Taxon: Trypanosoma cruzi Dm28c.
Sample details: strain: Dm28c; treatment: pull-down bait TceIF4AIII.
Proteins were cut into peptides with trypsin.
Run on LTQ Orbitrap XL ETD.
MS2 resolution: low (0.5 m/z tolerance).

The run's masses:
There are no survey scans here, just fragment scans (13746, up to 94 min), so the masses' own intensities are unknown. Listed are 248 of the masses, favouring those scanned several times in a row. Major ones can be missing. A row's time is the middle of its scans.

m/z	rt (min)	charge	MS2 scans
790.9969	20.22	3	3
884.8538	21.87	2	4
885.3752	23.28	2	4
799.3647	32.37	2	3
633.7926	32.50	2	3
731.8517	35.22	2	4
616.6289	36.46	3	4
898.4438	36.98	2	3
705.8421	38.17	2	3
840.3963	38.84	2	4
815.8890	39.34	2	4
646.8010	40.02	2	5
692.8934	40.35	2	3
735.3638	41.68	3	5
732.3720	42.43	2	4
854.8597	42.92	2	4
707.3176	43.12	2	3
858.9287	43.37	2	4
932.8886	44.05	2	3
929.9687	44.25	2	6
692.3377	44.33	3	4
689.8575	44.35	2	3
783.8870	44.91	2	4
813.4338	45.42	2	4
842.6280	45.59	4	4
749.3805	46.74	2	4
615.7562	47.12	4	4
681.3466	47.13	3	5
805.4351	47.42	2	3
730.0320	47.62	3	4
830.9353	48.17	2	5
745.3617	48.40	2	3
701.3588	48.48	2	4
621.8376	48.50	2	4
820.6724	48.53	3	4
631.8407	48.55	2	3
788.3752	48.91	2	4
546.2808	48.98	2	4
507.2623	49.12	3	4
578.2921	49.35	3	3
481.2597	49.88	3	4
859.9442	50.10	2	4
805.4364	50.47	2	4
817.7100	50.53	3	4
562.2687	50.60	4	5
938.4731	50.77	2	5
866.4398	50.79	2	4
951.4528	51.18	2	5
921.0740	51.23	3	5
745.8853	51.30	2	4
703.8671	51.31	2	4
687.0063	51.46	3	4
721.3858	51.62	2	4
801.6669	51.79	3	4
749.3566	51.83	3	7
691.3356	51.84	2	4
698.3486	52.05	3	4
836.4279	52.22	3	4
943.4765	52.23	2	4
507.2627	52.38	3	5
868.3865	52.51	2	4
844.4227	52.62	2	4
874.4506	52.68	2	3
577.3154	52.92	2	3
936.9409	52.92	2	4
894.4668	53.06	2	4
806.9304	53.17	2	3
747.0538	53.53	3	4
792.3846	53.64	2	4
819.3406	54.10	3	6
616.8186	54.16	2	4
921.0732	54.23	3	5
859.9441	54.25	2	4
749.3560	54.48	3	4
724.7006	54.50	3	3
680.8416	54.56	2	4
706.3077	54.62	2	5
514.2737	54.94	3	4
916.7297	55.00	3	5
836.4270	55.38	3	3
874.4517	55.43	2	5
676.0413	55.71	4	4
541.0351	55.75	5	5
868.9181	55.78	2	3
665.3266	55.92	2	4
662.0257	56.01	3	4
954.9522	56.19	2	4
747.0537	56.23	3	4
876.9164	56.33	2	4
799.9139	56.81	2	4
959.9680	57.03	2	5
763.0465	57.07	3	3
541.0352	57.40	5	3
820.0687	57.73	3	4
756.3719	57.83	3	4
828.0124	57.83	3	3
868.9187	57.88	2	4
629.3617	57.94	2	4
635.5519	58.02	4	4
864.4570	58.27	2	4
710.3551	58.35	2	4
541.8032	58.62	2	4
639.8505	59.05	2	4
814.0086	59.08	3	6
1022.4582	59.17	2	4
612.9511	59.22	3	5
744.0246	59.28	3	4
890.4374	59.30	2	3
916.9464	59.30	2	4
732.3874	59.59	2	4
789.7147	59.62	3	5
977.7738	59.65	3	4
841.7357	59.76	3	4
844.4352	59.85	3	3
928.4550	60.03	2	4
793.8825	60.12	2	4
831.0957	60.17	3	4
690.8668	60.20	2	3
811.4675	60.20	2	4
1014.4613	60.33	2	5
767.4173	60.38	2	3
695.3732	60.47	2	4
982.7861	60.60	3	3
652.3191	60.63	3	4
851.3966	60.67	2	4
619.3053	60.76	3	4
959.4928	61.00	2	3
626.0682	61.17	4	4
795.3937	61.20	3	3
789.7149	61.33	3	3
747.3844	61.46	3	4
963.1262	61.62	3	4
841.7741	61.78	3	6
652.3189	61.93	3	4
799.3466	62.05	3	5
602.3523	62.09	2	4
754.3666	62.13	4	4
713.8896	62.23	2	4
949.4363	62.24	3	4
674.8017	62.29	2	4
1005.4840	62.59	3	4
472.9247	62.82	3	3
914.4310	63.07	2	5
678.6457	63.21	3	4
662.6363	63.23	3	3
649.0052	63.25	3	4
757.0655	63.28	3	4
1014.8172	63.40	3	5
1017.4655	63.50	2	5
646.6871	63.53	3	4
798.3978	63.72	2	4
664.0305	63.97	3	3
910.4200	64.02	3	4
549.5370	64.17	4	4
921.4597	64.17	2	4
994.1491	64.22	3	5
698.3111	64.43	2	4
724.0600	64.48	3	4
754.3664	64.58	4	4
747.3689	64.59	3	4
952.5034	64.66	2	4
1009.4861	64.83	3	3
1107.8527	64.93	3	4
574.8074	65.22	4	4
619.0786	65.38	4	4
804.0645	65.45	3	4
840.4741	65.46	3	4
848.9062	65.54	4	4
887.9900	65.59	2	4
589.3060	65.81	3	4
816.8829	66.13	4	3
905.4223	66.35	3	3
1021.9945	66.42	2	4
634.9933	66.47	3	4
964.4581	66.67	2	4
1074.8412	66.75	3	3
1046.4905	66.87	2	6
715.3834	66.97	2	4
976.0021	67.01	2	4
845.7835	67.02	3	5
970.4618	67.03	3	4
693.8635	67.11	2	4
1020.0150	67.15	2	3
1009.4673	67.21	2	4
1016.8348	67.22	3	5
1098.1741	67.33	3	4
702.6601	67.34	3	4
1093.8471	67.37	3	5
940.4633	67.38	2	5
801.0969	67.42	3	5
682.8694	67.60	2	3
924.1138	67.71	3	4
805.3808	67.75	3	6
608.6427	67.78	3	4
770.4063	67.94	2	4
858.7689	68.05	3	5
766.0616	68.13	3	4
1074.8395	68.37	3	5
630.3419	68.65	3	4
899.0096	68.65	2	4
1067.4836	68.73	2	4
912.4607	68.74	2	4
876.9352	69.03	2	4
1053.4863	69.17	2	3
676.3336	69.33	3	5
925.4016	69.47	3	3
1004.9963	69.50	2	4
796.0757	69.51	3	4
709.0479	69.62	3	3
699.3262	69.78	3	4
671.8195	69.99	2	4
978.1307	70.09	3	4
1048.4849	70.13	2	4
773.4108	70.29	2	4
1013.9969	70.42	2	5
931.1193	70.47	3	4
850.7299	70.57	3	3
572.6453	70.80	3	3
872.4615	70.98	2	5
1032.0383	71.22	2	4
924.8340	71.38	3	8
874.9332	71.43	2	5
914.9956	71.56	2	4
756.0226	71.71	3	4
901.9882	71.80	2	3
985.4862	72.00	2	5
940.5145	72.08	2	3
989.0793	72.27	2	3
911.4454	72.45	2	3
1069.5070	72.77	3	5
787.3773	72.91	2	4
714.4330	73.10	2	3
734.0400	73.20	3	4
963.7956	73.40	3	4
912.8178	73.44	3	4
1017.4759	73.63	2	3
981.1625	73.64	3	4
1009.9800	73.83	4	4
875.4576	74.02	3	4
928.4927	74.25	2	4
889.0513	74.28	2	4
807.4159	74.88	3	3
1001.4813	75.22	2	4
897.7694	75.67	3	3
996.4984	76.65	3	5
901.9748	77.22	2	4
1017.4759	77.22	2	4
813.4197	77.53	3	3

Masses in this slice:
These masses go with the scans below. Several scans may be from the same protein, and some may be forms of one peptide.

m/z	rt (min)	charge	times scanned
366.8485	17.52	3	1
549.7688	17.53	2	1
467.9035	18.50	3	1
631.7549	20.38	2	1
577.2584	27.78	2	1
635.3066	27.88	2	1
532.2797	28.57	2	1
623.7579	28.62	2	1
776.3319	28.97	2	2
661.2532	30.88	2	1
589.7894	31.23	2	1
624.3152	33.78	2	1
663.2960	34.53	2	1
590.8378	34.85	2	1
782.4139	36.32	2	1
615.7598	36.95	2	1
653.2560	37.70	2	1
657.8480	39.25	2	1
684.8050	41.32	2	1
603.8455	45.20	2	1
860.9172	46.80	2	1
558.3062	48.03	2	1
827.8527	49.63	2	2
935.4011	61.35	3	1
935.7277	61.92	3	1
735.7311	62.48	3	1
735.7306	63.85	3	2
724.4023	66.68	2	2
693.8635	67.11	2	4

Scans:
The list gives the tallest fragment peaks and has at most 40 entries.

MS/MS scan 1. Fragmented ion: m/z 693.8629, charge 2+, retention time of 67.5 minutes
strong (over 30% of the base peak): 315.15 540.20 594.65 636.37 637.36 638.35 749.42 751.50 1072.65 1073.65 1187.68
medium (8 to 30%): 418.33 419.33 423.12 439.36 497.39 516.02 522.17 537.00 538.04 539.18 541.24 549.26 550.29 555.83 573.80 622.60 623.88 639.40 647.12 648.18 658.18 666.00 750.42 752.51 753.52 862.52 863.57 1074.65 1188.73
Marked peaks:
y3+ +GWR: 418.33
y4+ +M: 549.26
y5+ +S: 636.37
y6+ +L: 749.42
y7+ +L: 862.52
y9+ +PL: 1072.65
y9++: 537.00
y10+ +D: 1187.68
y10++: 594.65
b3+ +AQD: 315.15
b7+: 751.50
a5+: 497.39
y6+ 13C: 750.42
b7+ 13C: 752.51
y7+ 13C: 863.57
y10+ 13C: 1188.73
Proposed peptide: AQDPLLLSMGWR - secure
Protein: Bms1-type G domain-containing protein (TCDM_07080, V5DBA6)

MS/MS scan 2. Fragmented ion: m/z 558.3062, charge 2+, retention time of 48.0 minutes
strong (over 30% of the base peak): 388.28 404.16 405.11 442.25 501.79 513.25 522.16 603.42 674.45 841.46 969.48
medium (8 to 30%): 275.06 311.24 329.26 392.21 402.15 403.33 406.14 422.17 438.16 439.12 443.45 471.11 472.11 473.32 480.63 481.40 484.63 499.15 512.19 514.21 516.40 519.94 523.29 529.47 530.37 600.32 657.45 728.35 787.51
Marked peaks:
y2+ +QK: 275.06
y3+ +L: 388.28
y4+ +Q: 516.40
y5+ +S: 603.42
y6+ +A: 674.45
y7+ +L: 787.51
y9++ +SQ: 501.79
b3+ +(ac)-ASQ: 329.26
b4+ +L: 442.25
b5+ +A: 513.25
b6+ +S: 600.32
b7+ +Q: 728.35
b8+ +L: 841.46
b9+ +Q: 969.48
b3-H2O+: 311.24
b5+ 13C: 514.21
Proposed peptide: (ac)-ASQLASQLQK - secure
Protein: HEAT repeat-containing protein 1 (C4B63_24g172, A0A2V2VHR2)

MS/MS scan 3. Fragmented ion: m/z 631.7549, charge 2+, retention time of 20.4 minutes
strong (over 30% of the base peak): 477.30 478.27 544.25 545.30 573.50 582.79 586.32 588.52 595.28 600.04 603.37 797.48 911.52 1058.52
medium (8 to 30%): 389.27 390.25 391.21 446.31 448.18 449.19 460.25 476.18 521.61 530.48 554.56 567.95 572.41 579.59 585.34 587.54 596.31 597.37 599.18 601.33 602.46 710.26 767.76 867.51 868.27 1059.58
Marked peaks:
y5+: 595.28
y6+ +D: 710.26
y7+ +S: 797.48
y8+ +N: 911.52
y9+ +F: 1058.52
y10++ +M(ox): 603.37
b4-H2O+ or y4+: 448.18
y9+ 13C: 1059.58
Proposed peptide: GM(ox)FNSDM(ox)EATK - secure
Protein: Bms1-type G domain-containing protein (TCDM_07080, V5DBA6)

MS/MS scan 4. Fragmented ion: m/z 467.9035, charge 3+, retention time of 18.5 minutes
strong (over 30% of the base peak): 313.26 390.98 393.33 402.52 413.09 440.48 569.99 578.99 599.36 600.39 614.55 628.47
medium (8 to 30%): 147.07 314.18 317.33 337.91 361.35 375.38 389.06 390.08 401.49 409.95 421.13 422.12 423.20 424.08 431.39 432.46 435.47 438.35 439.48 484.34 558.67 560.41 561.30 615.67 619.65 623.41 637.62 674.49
Marked peaks: nothing assigned
Proposed peptide: unidentified

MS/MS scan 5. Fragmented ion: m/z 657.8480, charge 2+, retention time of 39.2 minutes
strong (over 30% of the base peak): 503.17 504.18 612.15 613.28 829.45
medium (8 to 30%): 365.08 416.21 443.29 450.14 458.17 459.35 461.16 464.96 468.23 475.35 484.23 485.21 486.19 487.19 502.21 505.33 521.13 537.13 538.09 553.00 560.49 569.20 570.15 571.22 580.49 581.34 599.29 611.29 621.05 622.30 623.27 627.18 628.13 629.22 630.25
Marked peaks:
y5+: 459.35
y6+ +T: 560.49
y9+ +PTA: 829.45
y12++ +TSS: 553.00
b5+: 486.19
b5-H2O+: 468.23
a5+: 458.17
Proposed peptide: (pyro)-QVTSSPTATGGVVK - probable
Protein: HEAT repeat-containing protein 1 (C4B63_24g172, A0A2V2VHR2)

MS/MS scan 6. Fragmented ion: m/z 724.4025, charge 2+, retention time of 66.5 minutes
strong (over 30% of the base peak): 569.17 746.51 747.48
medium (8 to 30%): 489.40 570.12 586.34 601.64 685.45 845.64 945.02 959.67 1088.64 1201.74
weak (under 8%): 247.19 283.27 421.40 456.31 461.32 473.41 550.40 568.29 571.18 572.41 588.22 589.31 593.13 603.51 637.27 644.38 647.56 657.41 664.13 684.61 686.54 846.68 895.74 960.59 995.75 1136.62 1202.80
Marked peaks:
y3+ +FVR: 421.40
y4+ +E: 550.40
y6+ +PV: 746.51
y7+ +V: 845.64
y8+ +N: 959.67
y9+ +E: 1088.64
y10+ +L: 1201.74
y10++: 601.64
b2+ +FV: 247.19
b4+ +LE: 489.40
b5+ +N: 603.51
b5-NH3+: 586.34
b6-H2O+: 684.61
b6-NH3+: 685.45
a4+: 461.32
b6-NH3+ 13C: 686.54
y6+ 13C: 747.48
y7+ 13C: 846.68
y8+ 13C: 960.59
y10+ 13C: 1202.80
Proposed peptide: FVLENVPVEFVR - secure
Protein: Bms1-type G domain-containing protein (TCDM_07080, V5DBA6)

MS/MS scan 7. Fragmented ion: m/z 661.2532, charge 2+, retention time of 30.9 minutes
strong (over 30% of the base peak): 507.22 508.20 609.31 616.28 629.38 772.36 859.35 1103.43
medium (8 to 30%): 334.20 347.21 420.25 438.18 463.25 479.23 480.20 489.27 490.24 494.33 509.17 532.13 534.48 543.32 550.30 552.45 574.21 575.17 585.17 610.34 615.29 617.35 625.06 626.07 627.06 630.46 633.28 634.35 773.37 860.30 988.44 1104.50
Marked peaks:
y3+ +GDR: 347.21
y4+ +M(ox): 494.33
y5+ +D: 609.31
y6+ +Y: 772.36
y7+ +S: 859.35
y8+ +E: 988.44
y9+ +D: 1103.43
y9++: 552.45
y10++ +F: 626.07
b3+ +AFD: 334.20
b4+ +E: 463.25
b5+ +S: 550.30
y5+ 13C: 610.34
y6+ 13C: 773.37
y7+ 13C: 860.30
y9+ 13C: 1104.50
Proposed peptide: AFDESYDM(ox)GDR - secure
Protein: Bms1-type G domain-containing protein (TCDM_07080, V5DBA6)

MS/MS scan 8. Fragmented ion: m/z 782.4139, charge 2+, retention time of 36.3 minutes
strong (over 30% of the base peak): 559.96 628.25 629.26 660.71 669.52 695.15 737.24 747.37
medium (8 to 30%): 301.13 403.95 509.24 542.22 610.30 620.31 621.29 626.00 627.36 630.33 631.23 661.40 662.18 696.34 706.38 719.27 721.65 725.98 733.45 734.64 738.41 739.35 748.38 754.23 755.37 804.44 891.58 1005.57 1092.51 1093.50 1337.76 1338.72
Marked peaks:
y6+: 620.31
y7+ +L: 733.45
y8+ +A: 804.44
y9+ +S: 891.58
y10+ +N: 1005.57
y11+ +S: 1092.51
y13++ +GT: 626.00
y14+ +S: 1337.76
y14++: 669.52
y15++ +I: 725.98
y11+ 13C: 1093.50
Proposed peptide: LISGTSNSALSESVAK - secure
Protein: ribose-phosphate diphosphokinase (C4B63_2g380, A0A2V2W235)

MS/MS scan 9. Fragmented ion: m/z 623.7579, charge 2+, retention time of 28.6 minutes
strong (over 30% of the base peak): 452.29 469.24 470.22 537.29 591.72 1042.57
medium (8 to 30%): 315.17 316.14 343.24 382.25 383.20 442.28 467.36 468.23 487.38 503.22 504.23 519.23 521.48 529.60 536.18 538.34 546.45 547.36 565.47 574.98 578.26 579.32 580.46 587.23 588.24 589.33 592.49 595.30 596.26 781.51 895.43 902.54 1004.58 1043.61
Relative to scan 3, the neutral mass is about 15.99 Da lighter. Moved by the same mass, divided by the ion's charge: that scan's y5+ to 579.32, y7+ to 781.51, y8+ to 895.43, y9+ to 1042.57, y10++ to 595.30.
Marked peaks:
y5+: 579.32
y7+ +SD: 781.51
y8+ +N: 895.43
y9+ +F: 1042.57
y10++ +M(ox): 595.30
b5-NH3+: 536.18
y5+ 13C: 580.46
y9+ 13C: 1043.61
Proposed peptide: GM(ox)FNSDMEATK - secure
Protein: Bms1-type G domain-containing protein (TCDM_07080, V5DBA6)

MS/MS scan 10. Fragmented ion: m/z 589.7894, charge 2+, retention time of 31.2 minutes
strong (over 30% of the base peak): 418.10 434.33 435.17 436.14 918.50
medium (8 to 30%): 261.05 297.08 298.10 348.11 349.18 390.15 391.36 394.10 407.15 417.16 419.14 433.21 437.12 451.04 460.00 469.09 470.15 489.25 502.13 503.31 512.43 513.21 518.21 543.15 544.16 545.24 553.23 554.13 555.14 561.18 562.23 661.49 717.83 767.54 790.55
Marked peaks:
y4+: 434.33
y6+ +NI: 661.49
y7+ +E: 790.55
y8+ +Q: 918.50
y8++: 460.00
b2+ +ME: 261.05
b4+ +QE: 518.21
Proposed peptide: MEQENISLSK - probable
Protein: BRCT domain-containing protein (TCDM_08492, V5BGQ7)

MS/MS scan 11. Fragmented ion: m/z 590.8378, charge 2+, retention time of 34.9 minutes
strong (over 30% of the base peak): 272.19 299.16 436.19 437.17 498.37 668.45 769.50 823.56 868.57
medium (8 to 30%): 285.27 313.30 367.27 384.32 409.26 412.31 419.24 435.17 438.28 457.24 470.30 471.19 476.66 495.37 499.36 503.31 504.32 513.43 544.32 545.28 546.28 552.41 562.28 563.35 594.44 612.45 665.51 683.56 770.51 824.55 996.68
Marked peaks:
y2+ +PR: 272.19
y4+ +PE: 498.37
y6+ +VA: 668.45
y7+ +T: 769.50
y8+ +V: 868.57
y9++ +A: 470.30
y10+ +G: 996.68
b4+: 313.30
b5+ +V: 412.31
b6+ +T: 513.43
b7+ +V: 612.45
b8+ +A: 683.56
y5-NH3+: 552.41
b6-H2O+: 495.37
b7-H2O+: 594.44
b8-H2O+: 665.51
a4+: 285.27
a5+: 384.32
y4+ 13C: 499.36
y7+ 13C: 770.51
Proposed peptide: LAGAVTVAPEPR - secure
Protein: Bms1-type G domain-containing protein (TCDM_07080, V5DBA6)

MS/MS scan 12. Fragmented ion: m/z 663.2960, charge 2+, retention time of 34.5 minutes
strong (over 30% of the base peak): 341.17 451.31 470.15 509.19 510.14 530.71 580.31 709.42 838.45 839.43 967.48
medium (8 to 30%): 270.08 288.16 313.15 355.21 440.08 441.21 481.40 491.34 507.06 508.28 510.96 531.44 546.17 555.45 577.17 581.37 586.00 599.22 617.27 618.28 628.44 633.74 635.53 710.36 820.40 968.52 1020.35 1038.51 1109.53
Marked peaks:
y3+ +YLR: 451.31
y4+ +E: 580.31
y5+ +E: 709.42
y5++: 355.21
y6+ +E: 838.45
y7+ +E: 967.48
y8+ +A: 1038.51
y9+ +A: 1109.53
y9++: 555.45
b6+: 617.27
y6-H2O+: 820.40
b3-H2O+: 270.08
b4-H2O+: 341.17
b5-H2O+: 470.15
b9-H2O+: 1020.35
b3+ or y2+: 288.16
b6-H2O+ or y10++: 599.22
y4+ 13C: 581.37
y5+ 13C: 710.36
y6+ 13C: 839.43
y7+ 13C: 968.52
Proposed peptide: ESAAEEEEYLR - secure
Protein: Bms1-type G domain-containing protein (TCDM_07080, V5DBA6)

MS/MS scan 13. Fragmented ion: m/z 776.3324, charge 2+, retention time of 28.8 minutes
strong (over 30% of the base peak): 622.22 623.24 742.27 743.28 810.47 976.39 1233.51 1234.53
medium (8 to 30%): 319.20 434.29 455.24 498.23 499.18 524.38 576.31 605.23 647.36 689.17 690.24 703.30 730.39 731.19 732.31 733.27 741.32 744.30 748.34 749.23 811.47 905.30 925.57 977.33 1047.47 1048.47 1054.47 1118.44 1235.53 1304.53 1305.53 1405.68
Marked peaks:
y3+ +ATK: 319.20
y4+ +D: 434.29
y6+ +AA: 576.31
y7+ +A: 647.36
y8+ +Y: 810.47
y9+ +D: 925.57
y10+ +E: 1054.47
b4+: 498.23
b6+ +ED: 742.27
b7+ +Y: 905.30
b8+ +A: 976.39
b9+ +A: 1047.47
b9++: 524.38
b10+ +A: 1118.44
b11+ +D: 1233.51
b12+ +A: 1304.53
b13+ +T: 1405.68
b13++: 703.30
b4+ 13C: 499.18
b6+ 13C: 743.28
y8+ 13C: 811.47
b8+ 13C: 977.33
b11+ 13C: 1234.53
b12+ 13C: 1305.53
Proposed peptide: (pyro)-QRDDEDYAAADATK - secure
Protein: Bms1-type G domain-containing protein (TCDM_07080, V5DBA6)

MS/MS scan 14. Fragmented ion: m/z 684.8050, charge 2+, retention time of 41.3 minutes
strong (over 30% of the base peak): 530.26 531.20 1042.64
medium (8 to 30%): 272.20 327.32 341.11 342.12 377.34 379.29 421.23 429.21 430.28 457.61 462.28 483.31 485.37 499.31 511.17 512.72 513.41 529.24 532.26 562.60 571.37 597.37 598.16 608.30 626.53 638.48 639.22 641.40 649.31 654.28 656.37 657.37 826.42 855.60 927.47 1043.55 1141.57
Marked peaks:
y3+ +GM(ox)R: 379.29
y6+ +NWM(ox): 826.42
y7+ +T: 927.47
y8+ +D: 1042.64
y9+ +V: 1141.57
y9++: 571.37
b3+ +NLV: 327.32
b6+ +DTN: 657.37
y8+ 13C: 1043.55
Proposed peptide: NLVDTNWM(ox)GM(ox)R - secure
Protein: Bms1-type G domain-containing protein (TCDM_07080, V5DBA6)

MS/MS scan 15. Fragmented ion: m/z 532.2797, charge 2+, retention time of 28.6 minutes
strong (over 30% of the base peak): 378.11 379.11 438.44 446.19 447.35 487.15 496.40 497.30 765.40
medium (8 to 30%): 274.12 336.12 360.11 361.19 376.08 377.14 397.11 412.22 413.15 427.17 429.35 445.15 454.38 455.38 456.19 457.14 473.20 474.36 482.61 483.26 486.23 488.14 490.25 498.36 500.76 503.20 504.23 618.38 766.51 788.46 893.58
Marked peaks:
y2+ +VR: 274.12
y3+ +S: 361.19
y4+ +E: 490.25
y5+ +Q: 618.38
y6+ +F: 765.40
y7+ +Q: 893.58
y7++: 447.35
b4+: 446.19
y4-NH3+: 473.20
y6+ 13C: 766.51
Proposed peptide: VAQFQESVR - secure
Protein: GTP-binding elongation factor Tu family (TCDM_07197, V5BF52)

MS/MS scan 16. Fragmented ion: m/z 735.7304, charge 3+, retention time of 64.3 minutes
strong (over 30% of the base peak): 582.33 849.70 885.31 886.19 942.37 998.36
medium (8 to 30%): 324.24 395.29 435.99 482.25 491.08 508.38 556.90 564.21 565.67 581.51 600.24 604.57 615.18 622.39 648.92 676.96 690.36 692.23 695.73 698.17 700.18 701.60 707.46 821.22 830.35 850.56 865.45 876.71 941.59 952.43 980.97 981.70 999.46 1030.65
Marked peaks:
y4+: 482.25
y7++ +FQI: 435.99
y15++: 821.22
y16++ +G: 849.70
y17++ +A: 885.31
y18++ +I: 941.59
y20+++ +PL: 698.17
b3+ +IPL: 324.24
b5+ +IA: 508.38
b7+ +GG: 622.39
b13++: 604.57
b19++: 980.97
y8+ or y19++: 998.36
Proposed peptide: IPLIAGGVNAGEDQFQIVHAR - secure
Protein: Bms1-type G domain-containing protein (TCDM_07080, V5DBA6)

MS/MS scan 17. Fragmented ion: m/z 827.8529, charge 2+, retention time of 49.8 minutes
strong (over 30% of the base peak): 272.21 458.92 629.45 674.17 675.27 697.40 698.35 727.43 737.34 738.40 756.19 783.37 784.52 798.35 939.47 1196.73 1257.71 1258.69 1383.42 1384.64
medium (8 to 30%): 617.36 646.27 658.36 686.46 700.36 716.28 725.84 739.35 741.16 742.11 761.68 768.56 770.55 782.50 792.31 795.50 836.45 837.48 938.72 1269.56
Marked peaks:
y2+ +PR: 272.21
y5+ +FYD: 697.40
y7+ +IQ: 938.72
b6+: 646.27
b12+: 1383.42
b7-NH3+: 700.36
y5+ 13C: 698.35
Proposed peptide: NDGDEDAIQFYDPR - probable
Protein: Bms1-type G domain-containing protein (TCDM_07080, V5DBA6)

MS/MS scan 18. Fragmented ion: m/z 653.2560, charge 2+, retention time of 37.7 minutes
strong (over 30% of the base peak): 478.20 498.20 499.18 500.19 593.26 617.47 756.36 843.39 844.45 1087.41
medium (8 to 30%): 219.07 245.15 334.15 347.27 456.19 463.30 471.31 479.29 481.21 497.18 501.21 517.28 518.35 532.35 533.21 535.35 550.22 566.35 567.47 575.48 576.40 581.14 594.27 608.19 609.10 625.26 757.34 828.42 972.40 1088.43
Relative to scan 7, the neutral mass is about 15.99 Da lighter. The peaks in common include scan 7's b3+, b4+, b5+ and y3+. Moved by the same mass: that scan's y4+ to 478.20, y5+ to 593.26, y6+ to 756.36, y7+ to 843.39, y8+ to 972.40.
Marked peaks:
y3+ +GDR: 347.27
y4+ +M: 478.20
y5+ +D: 593.26
y6+ +Y: 756.36
y7+ +S: 843.39
y8+ +E: 972.40
y9+ +D: 1087.41
b2+ +AF: 219.07
b3+ +D: 334.15
b4+ +E: 463.30
b5+ +S: 550.22
b7+ +YD: 828.42
y9-H2O++: 535.35
y4+ 13C: 479.29
y5+ 13C: 594.27
y6+ 13C: 757.34
y7+ 13C: 844.45
y9+ 13C: 1088.43
Proposed peptide: AFDESYDMGDR - secure
Protein: Bms1-type G domain-containing protein (TCDM_07080, V5DBA6)

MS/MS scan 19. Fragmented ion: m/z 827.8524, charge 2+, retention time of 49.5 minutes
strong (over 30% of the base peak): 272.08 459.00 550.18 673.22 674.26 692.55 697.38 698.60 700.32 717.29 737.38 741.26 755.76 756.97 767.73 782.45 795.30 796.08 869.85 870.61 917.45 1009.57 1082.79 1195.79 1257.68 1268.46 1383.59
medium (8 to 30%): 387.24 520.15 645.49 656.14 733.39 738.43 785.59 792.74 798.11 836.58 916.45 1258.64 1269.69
The same precursor as scan 17 and at about the same time. Shared peaks include that scan's b12+, y2+ and y5+.
Marked peaks:
y2+ +PR: 272.08
y3+ +D: 387.24
y4+ +Y: 550.18
y5+ +F: 697.38
y8+ +AIQ: 1009.57
b7+: 717.29
b11+: 1268.46
b12+ +D: 1383.59
Proposed peptide: NDGDEDAIQFYDPR - probable
Protein: Bms1-type G domain-containing protein (TCDM_07080, V5DBA6)

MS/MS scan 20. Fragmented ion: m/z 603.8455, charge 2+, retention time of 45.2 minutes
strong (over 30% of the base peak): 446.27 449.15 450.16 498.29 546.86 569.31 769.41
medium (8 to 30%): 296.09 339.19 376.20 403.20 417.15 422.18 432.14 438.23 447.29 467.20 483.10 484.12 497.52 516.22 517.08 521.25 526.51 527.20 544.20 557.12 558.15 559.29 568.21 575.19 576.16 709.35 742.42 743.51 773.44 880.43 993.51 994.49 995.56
Marked peaks: nothing assigned
Proposed peptide: no reliable match

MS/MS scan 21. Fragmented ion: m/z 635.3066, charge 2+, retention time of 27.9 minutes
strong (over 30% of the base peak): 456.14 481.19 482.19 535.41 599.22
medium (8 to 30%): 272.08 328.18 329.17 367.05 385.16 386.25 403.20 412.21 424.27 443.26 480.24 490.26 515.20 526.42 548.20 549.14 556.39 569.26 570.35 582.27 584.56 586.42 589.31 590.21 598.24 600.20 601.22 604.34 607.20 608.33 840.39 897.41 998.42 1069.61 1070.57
Marked peaks:
y8+: 840.39
y9+ +G: 897.41
y10+ +T: 998.42
y11+ +A: 1069.61
y11++: 535.41
b3+ +TVA: 272.08
y4-NH3+: 403.20
b5-H2O+: 412.21
y11+ 13C: 1070.57
Proposed peptide: TVATGGDTFASSR - probable
Protein: HEAT repeat-containing protein 1 (C4B63_24g172, A0A2V2VHR2)

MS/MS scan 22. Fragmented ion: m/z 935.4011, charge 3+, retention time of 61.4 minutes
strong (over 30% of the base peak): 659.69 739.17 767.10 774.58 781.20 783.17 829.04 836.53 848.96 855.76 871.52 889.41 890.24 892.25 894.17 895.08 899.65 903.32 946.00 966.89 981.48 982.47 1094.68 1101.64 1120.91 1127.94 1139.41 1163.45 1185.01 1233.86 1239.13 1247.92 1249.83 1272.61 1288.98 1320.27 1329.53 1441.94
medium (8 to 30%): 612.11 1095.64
Marked peaks:
y7+: 781.20
y9+ +AE: 981.48
y10+ +L: 1094.68
b13++: 659.69
b16++ +YDI: 855.76
b25++: 1329.53
y23++ or b24++: 1247.92
y9+ 13C: 982.47
y10+ 13C: 1095.64
Proposed peptide: GHDAYDDGIDGSDYDILAEDDAAVYK as its M+1 isotope - favoured
Protein: Bms1-type G domain-containing protein (TCDM_07080, V5DBA6), if the peptide is right

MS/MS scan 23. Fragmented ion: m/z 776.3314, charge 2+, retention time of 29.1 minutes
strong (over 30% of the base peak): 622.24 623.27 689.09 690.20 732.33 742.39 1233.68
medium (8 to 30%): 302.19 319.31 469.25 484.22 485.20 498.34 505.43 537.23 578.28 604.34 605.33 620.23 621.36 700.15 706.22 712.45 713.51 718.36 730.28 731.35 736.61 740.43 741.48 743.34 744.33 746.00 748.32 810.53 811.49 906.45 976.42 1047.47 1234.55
Same precursor as scan 13 and at about the same time. Shared peaks include that scan's b4+, b6+, b8+, b9+, b11+, y3+ and y8+.
Marked peaks:
y3+ +ATK: 319.31
y5+ +AD: 505.43
y8+ +YAA: 810.53
b4+: 498.34
b6+ +ED: 742.39
b8+ +YA: 976.42
b9+ +A: 1047.47
b11+ +AD: 1233.68
y3-NH3+: 302.19
b6+ 13C: 743.34
y8+ 13C: 811.49
b11+ 13C: 1234.55
Proposed peptide: (pyro)-QRDDEDYAAADATK - probable
Protein: Bms1-type G domain-containing protein (TCDM_07080, V5DBA6)

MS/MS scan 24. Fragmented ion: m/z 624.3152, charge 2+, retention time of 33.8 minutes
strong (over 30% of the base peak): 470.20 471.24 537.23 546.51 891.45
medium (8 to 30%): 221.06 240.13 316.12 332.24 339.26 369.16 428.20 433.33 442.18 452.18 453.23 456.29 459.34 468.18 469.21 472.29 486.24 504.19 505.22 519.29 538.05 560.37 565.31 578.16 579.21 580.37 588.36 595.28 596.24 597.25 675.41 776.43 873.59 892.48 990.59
Marked peaks:
y4+: 459.34
y5+ +T: 560.37
y6+ +D: 675.41
y7+ +T: 776.43
y8+ +D: 891.45
y9+ +V: 990.59
y10++ +T: 546.51
y4-NH3+: 442.18
b3-H2O+: 240.13
b4-H2O+: 339.26
y8+ 13C: 892.48
Proposed peptide: GVTVDTDTNLGR - secure
Protein: HEAT repeat-containing protein 1 (C4B63_24g172, A0A2V2VHR2)

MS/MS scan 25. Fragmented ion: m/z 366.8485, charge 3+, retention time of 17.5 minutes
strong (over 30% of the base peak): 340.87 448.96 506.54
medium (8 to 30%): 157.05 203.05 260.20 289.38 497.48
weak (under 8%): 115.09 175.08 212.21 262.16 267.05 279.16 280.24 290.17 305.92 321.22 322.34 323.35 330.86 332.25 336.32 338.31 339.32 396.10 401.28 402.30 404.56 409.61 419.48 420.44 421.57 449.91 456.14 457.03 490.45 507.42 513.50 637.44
Marked peaks:
y2+ +IK: 260.20
y5++ +YKE: 340.87
y7++ +SE: 448.96
y8++ +D: 506.54
b2+ +SD: 203.05
y8-H2O++: 497.48
a2+: 175.08
a3+: 262.16
Proposed peptide: SDSEYKEIK - secure
Protein: Bms1-type G domain-containing protein (TCDM_07080, V5DBA6)

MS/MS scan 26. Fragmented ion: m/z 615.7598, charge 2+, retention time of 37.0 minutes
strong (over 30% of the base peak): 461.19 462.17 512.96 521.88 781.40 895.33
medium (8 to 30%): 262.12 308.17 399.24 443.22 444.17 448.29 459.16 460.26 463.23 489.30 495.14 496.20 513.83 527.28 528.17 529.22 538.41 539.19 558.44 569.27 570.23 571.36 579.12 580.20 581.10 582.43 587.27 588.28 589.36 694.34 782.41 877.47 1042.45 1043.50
Against scan 9, the neutral mass is about 16.00 Da lighter. Recurring here: that scan's y7+, y8+ and y9+. Moved by the same mass, divided by the ion's charge: that scan's y10++ to 587.27.
Marked peaks:
y4+: 448.29
y6+ +DM: 694.34
y7+ +S: 781.40
y8+ +N: 895.33
y9+ +F: 1042.45
y9++: 521.88
y10++ +M: 587.27
y9-H2O++: 512.96
a3+: 308.17
y7+ 13C: 782.41
y9+ 13C: 1043.50
Proposed peptide: GMFNSDMEATK - secure
Protein: Bms1-type G domain-containing protein (TCDM_07080, V5DBA6)

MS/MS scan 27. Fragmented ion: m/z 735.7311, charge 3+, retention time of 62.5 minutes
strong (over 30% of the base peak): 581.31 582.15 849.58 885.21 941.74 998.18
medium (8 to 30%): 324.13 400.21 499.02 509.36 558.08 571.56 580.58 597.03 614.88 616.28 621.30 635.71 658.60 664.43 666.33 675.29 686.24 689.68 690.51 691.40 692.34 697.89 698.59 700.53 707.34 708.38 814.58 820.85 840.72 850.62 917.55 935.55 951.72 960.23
Same precursor as scan 16, but 2 min earlier. Recurring here: scan 16's b3+, y15++, y16++, y17++ and y18++.
Marked peaks:
y12++: 686.24
y15++ +GVN: 820.85
y16++ +G: 849.58
y17++ +A: 885.21
y18++ +I: 941.74
y19++ +L: 998.18
b3+ +IPL: 324.13
Proposed peptide: IPLIAGGVNAGEDQFQIVHAR - probable
Protein: Bms1-type G domain-containing protein (TCDM_07080, V5DBA6)

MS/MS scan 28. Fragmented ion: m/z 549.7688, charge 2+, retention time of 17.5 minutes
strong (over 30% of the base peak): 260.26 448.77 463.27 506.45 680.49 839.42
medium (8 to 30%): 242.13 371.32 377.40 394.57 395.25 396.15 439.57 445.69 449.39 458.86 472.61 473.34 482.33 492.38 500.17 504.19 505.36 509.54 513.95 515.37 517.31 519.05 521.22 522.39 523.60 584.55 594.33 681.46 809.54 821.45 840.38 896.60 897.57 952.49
The same neutral mass as scan 25, at another charge and at about the same time. Recurring here: that scan's y2+, y7++ and y8++.
Marked peaks:
y2+ +IK: 260.26
y4+ +KE: 517.31
y5+ +Y: 680.49
y6+ +E: 809.54
y7+ +S: 896.60
y7++: 448.77
y8++ +D: 506.45
b7+: 839.42
b8+ +I: 952.49
y3-H2O+: 371.32
b7-H2O+: 821.45
y5+ 13C: 681.46
b7+ 13C: 840.38
Proposed peptide: SDSEYKEIK - secure
Protein: Bms1-type G domain-containing protein (TCDM_07080, V5DBA6)

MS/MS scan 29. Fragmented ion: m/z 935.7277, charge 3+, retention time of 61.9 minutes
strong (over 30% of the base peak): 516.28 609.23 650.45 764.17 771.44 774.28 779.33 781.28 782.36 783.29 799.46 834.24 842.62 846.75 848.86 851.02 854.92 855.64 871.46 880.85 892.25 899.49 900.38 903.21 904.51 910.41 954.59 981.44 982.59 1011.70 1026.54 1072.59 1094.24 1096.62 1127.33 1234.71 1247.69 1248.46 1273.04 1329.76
Marked peaks:
y7+: 781.28
y8+ +E: 910.41
y9+ +A: 981.44
b7+: 774.28
b16++: 855.64
b21++: 1127.33
y23++ or b24++: 1247.69
y9+ 13C: 982.59
Proposed peptide: GHDAYDDGIDGSDYDILAEDDAAVYK as its M+2 isotope - probable
Protein: Bms1-type G domain-containing protein (TCDM_07080, V5DBA6)

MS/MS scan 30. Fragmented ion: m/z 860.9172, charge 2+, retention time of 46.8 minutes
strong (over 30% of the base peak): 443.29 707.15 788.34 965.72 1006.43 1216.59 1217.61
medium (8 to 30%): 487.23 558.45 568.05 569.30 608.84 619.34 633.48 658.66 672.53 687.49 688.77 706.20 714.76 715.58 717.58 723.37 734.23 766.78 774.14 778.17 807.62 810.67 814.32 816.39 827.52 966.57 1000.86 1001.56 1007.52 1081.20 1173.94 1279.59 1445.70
Marked peaks:
y4+: 443.29
y7+ +TED: 788.34
y9+ +FA: 1006.43
y11+ +PI: 1216.59
y11++: 608.84
y13+ +TQ: 1445.70
y13++: 723.37
b4-H2O+: 487.23
a6+ or y6+: 687.49
y9+ 13C: 1007.52
y11+ 13C: 1217.61
Proposed peptide: FQTQPIFATEDPNGR - secure
Protein: Bms1-type G domain-containing protein (TCDM_07080, V5DBA6)

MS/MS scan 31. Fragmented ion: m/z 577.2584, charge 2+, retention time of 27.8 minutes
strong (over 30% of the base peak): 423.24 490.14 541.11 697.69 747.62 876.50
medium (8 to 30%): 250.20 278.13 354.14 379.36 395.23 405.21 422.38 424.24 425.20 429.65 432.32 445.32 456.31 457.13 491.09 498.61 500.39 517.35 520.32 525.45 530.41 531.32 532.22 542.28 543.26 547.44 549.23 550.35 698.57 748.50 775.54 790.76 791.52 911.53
Marked peaks:
y4+: 432.32
y5+ +V: 531.32
y7+ +DE: 775.54
y8+ +T: 876.50
y9++ +Y: 520.32
b2+ +NY: 278.13
a2+: 250.20
b3+ or y7-H2O++: 379.36
Proposed peptide: NYTDEVGEAR - secure
Protein: CWF21 domain-containing protein (C4B63_69g30, A0A2V2UXA0)

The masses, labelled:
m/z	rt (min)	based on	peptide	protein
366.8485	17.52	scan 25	SDSEYKEIK	Bms1-type G domain-containing protein (V5DBA6)
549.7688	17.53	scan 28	SDSEYKEIK	Bms1-type G domain-containing protein (V5DBA6)
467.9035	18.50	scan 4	unknown	-
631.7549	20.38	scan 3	GM(ox)FNSDM(ox)EATK	Bms1-type G domain-containing protein (V5DBA6)
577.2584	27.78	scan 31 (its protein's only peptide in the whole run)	NYTDEVGEAR	CWF21 domain-containing protein (A0A2V2UXA0) (rests on one peptide)
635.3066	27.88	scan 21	TVATGGDTFASSR	HEAT repeat-containing protein 1 (A0A2V2VHR2)
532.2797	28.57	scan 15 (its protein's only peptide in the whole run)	VAQFQESVR	GTP-binding elongation factor Tu family (V5BF52) (rests on one peptide)
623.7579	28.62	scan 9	GM(ox)FNSDMEATK	Bms1-type G domain-containing protein (V5DBA6)
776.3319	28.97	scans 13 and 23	(pyro)-QRDDEDYAAADATK	Bms1-type G domain-containing protein (V5DBA6)
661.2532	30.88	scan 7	AFDESYDM(ox)GDR	Bms1-type G domain-containing protein (V5DBA6)
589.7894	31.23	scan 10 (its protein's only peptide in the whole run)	MEQENISLSK	BRCT domain-containing protein (V5BGQ7) (rests on one peptide)
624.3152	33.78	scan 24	GVTVDTDTNLGR	HEAT repeat-containing protein 1 (A0A2V2VHR2)
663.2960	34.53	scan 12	ESAAEEEEYLR	Bms1-type G domain-containing protein (V5DBA6)
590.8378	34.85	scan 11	LAGAVTVAPEPR	Bms1-type G domain-containing protein (V5DBA6)
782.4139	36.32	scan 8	LISGTSNSALSESVAK	ribose-phosphate diphosphokinase (A0A2V2W235)
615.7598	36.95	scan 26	GMFNSDMEATK	Bms1-type G domain-containing protein (V5DBA6)
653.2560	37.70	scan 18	AFDESYDMGDR	Bms1-type G domain-containing protein (V5DBA6)
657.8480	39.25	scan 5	(pyro)-QVTSSPTATGGVVK	HEAT repeat-containing protein 1 (A0A2V2VHR2)
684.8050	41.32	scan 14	NLVDTNWM(ox)GM(ox)R	Bms1-type G domain-containing protein (V5DBA6)
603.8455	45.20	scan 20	unknown	-
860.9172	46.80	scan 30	FQTQPIFATEDPNGR	Bms1-type G domain-containing protein (V5DBA6)
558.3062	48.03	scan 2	(ac)-ASQLASQLQK	HEAT repeat-containing protein 1 (A0A2V2VHR2)
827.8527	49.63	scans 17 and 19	NDGDEDAIQFYDPR	Bms1-type G domain-containing protein (V5DBA6)
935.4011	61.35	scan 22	GHDAYDDGIDGSDYDILAEDDAAVYK as its M+1 isotope (uncertain)	Bms1-type G domain-containing protein (V5DBA6), if the peptide is right
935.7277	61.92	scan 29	GHDAYDDGIDGSDYDILAEDDAAVYK as its M+2 isotope	Bms1-type G domain-containing protein (V5DBA6)
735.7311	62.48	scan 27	IPLIAGGVNAGEDQFQIVHAR	Bms1-type G domain-containing protein (V5DBA6)
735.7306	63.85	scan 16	IPLIAGGVNAGEDQFQIVHAR	Bms1-type G domain-containing protein (V5DBA6)
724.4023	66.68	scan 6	FVLENVPVEFVR	Bms1-type G domain-containing protein (V5DBA6)
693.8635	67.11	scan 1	AQDPLLLSMGWR	Bms1-type G domain-containing protein (V5DBA6)

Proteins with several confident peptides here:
- Scans 1, 3, 6, 7, 9, 11, 12, 13, 14, 16, 17, 18, 19, 23, 25, 26, 27, 28, 29 and 30: 13 peptides of Bms1-type G domain-containing protein (TCDM_07080, V5DBA6). These scans cover residues 634-659, 703-716, 772-782, 834-845, 851-871, 884-895, 897-911, 991-1001, 1061-1071, 1088-1096, 1099-1112, 1144-1155 and 1191-1201 of its 1224 residues. Scan 22 may belong here too.
- Scans 2, 5, 21 and 24: 4 peptides of HEAT repeat-containing protein 1 (C4B63_24g172, A0A2V2VHR2). These scans cover residues 2-11, 828-841, 2086-2098 and 2231-2242 of its 2609 residues.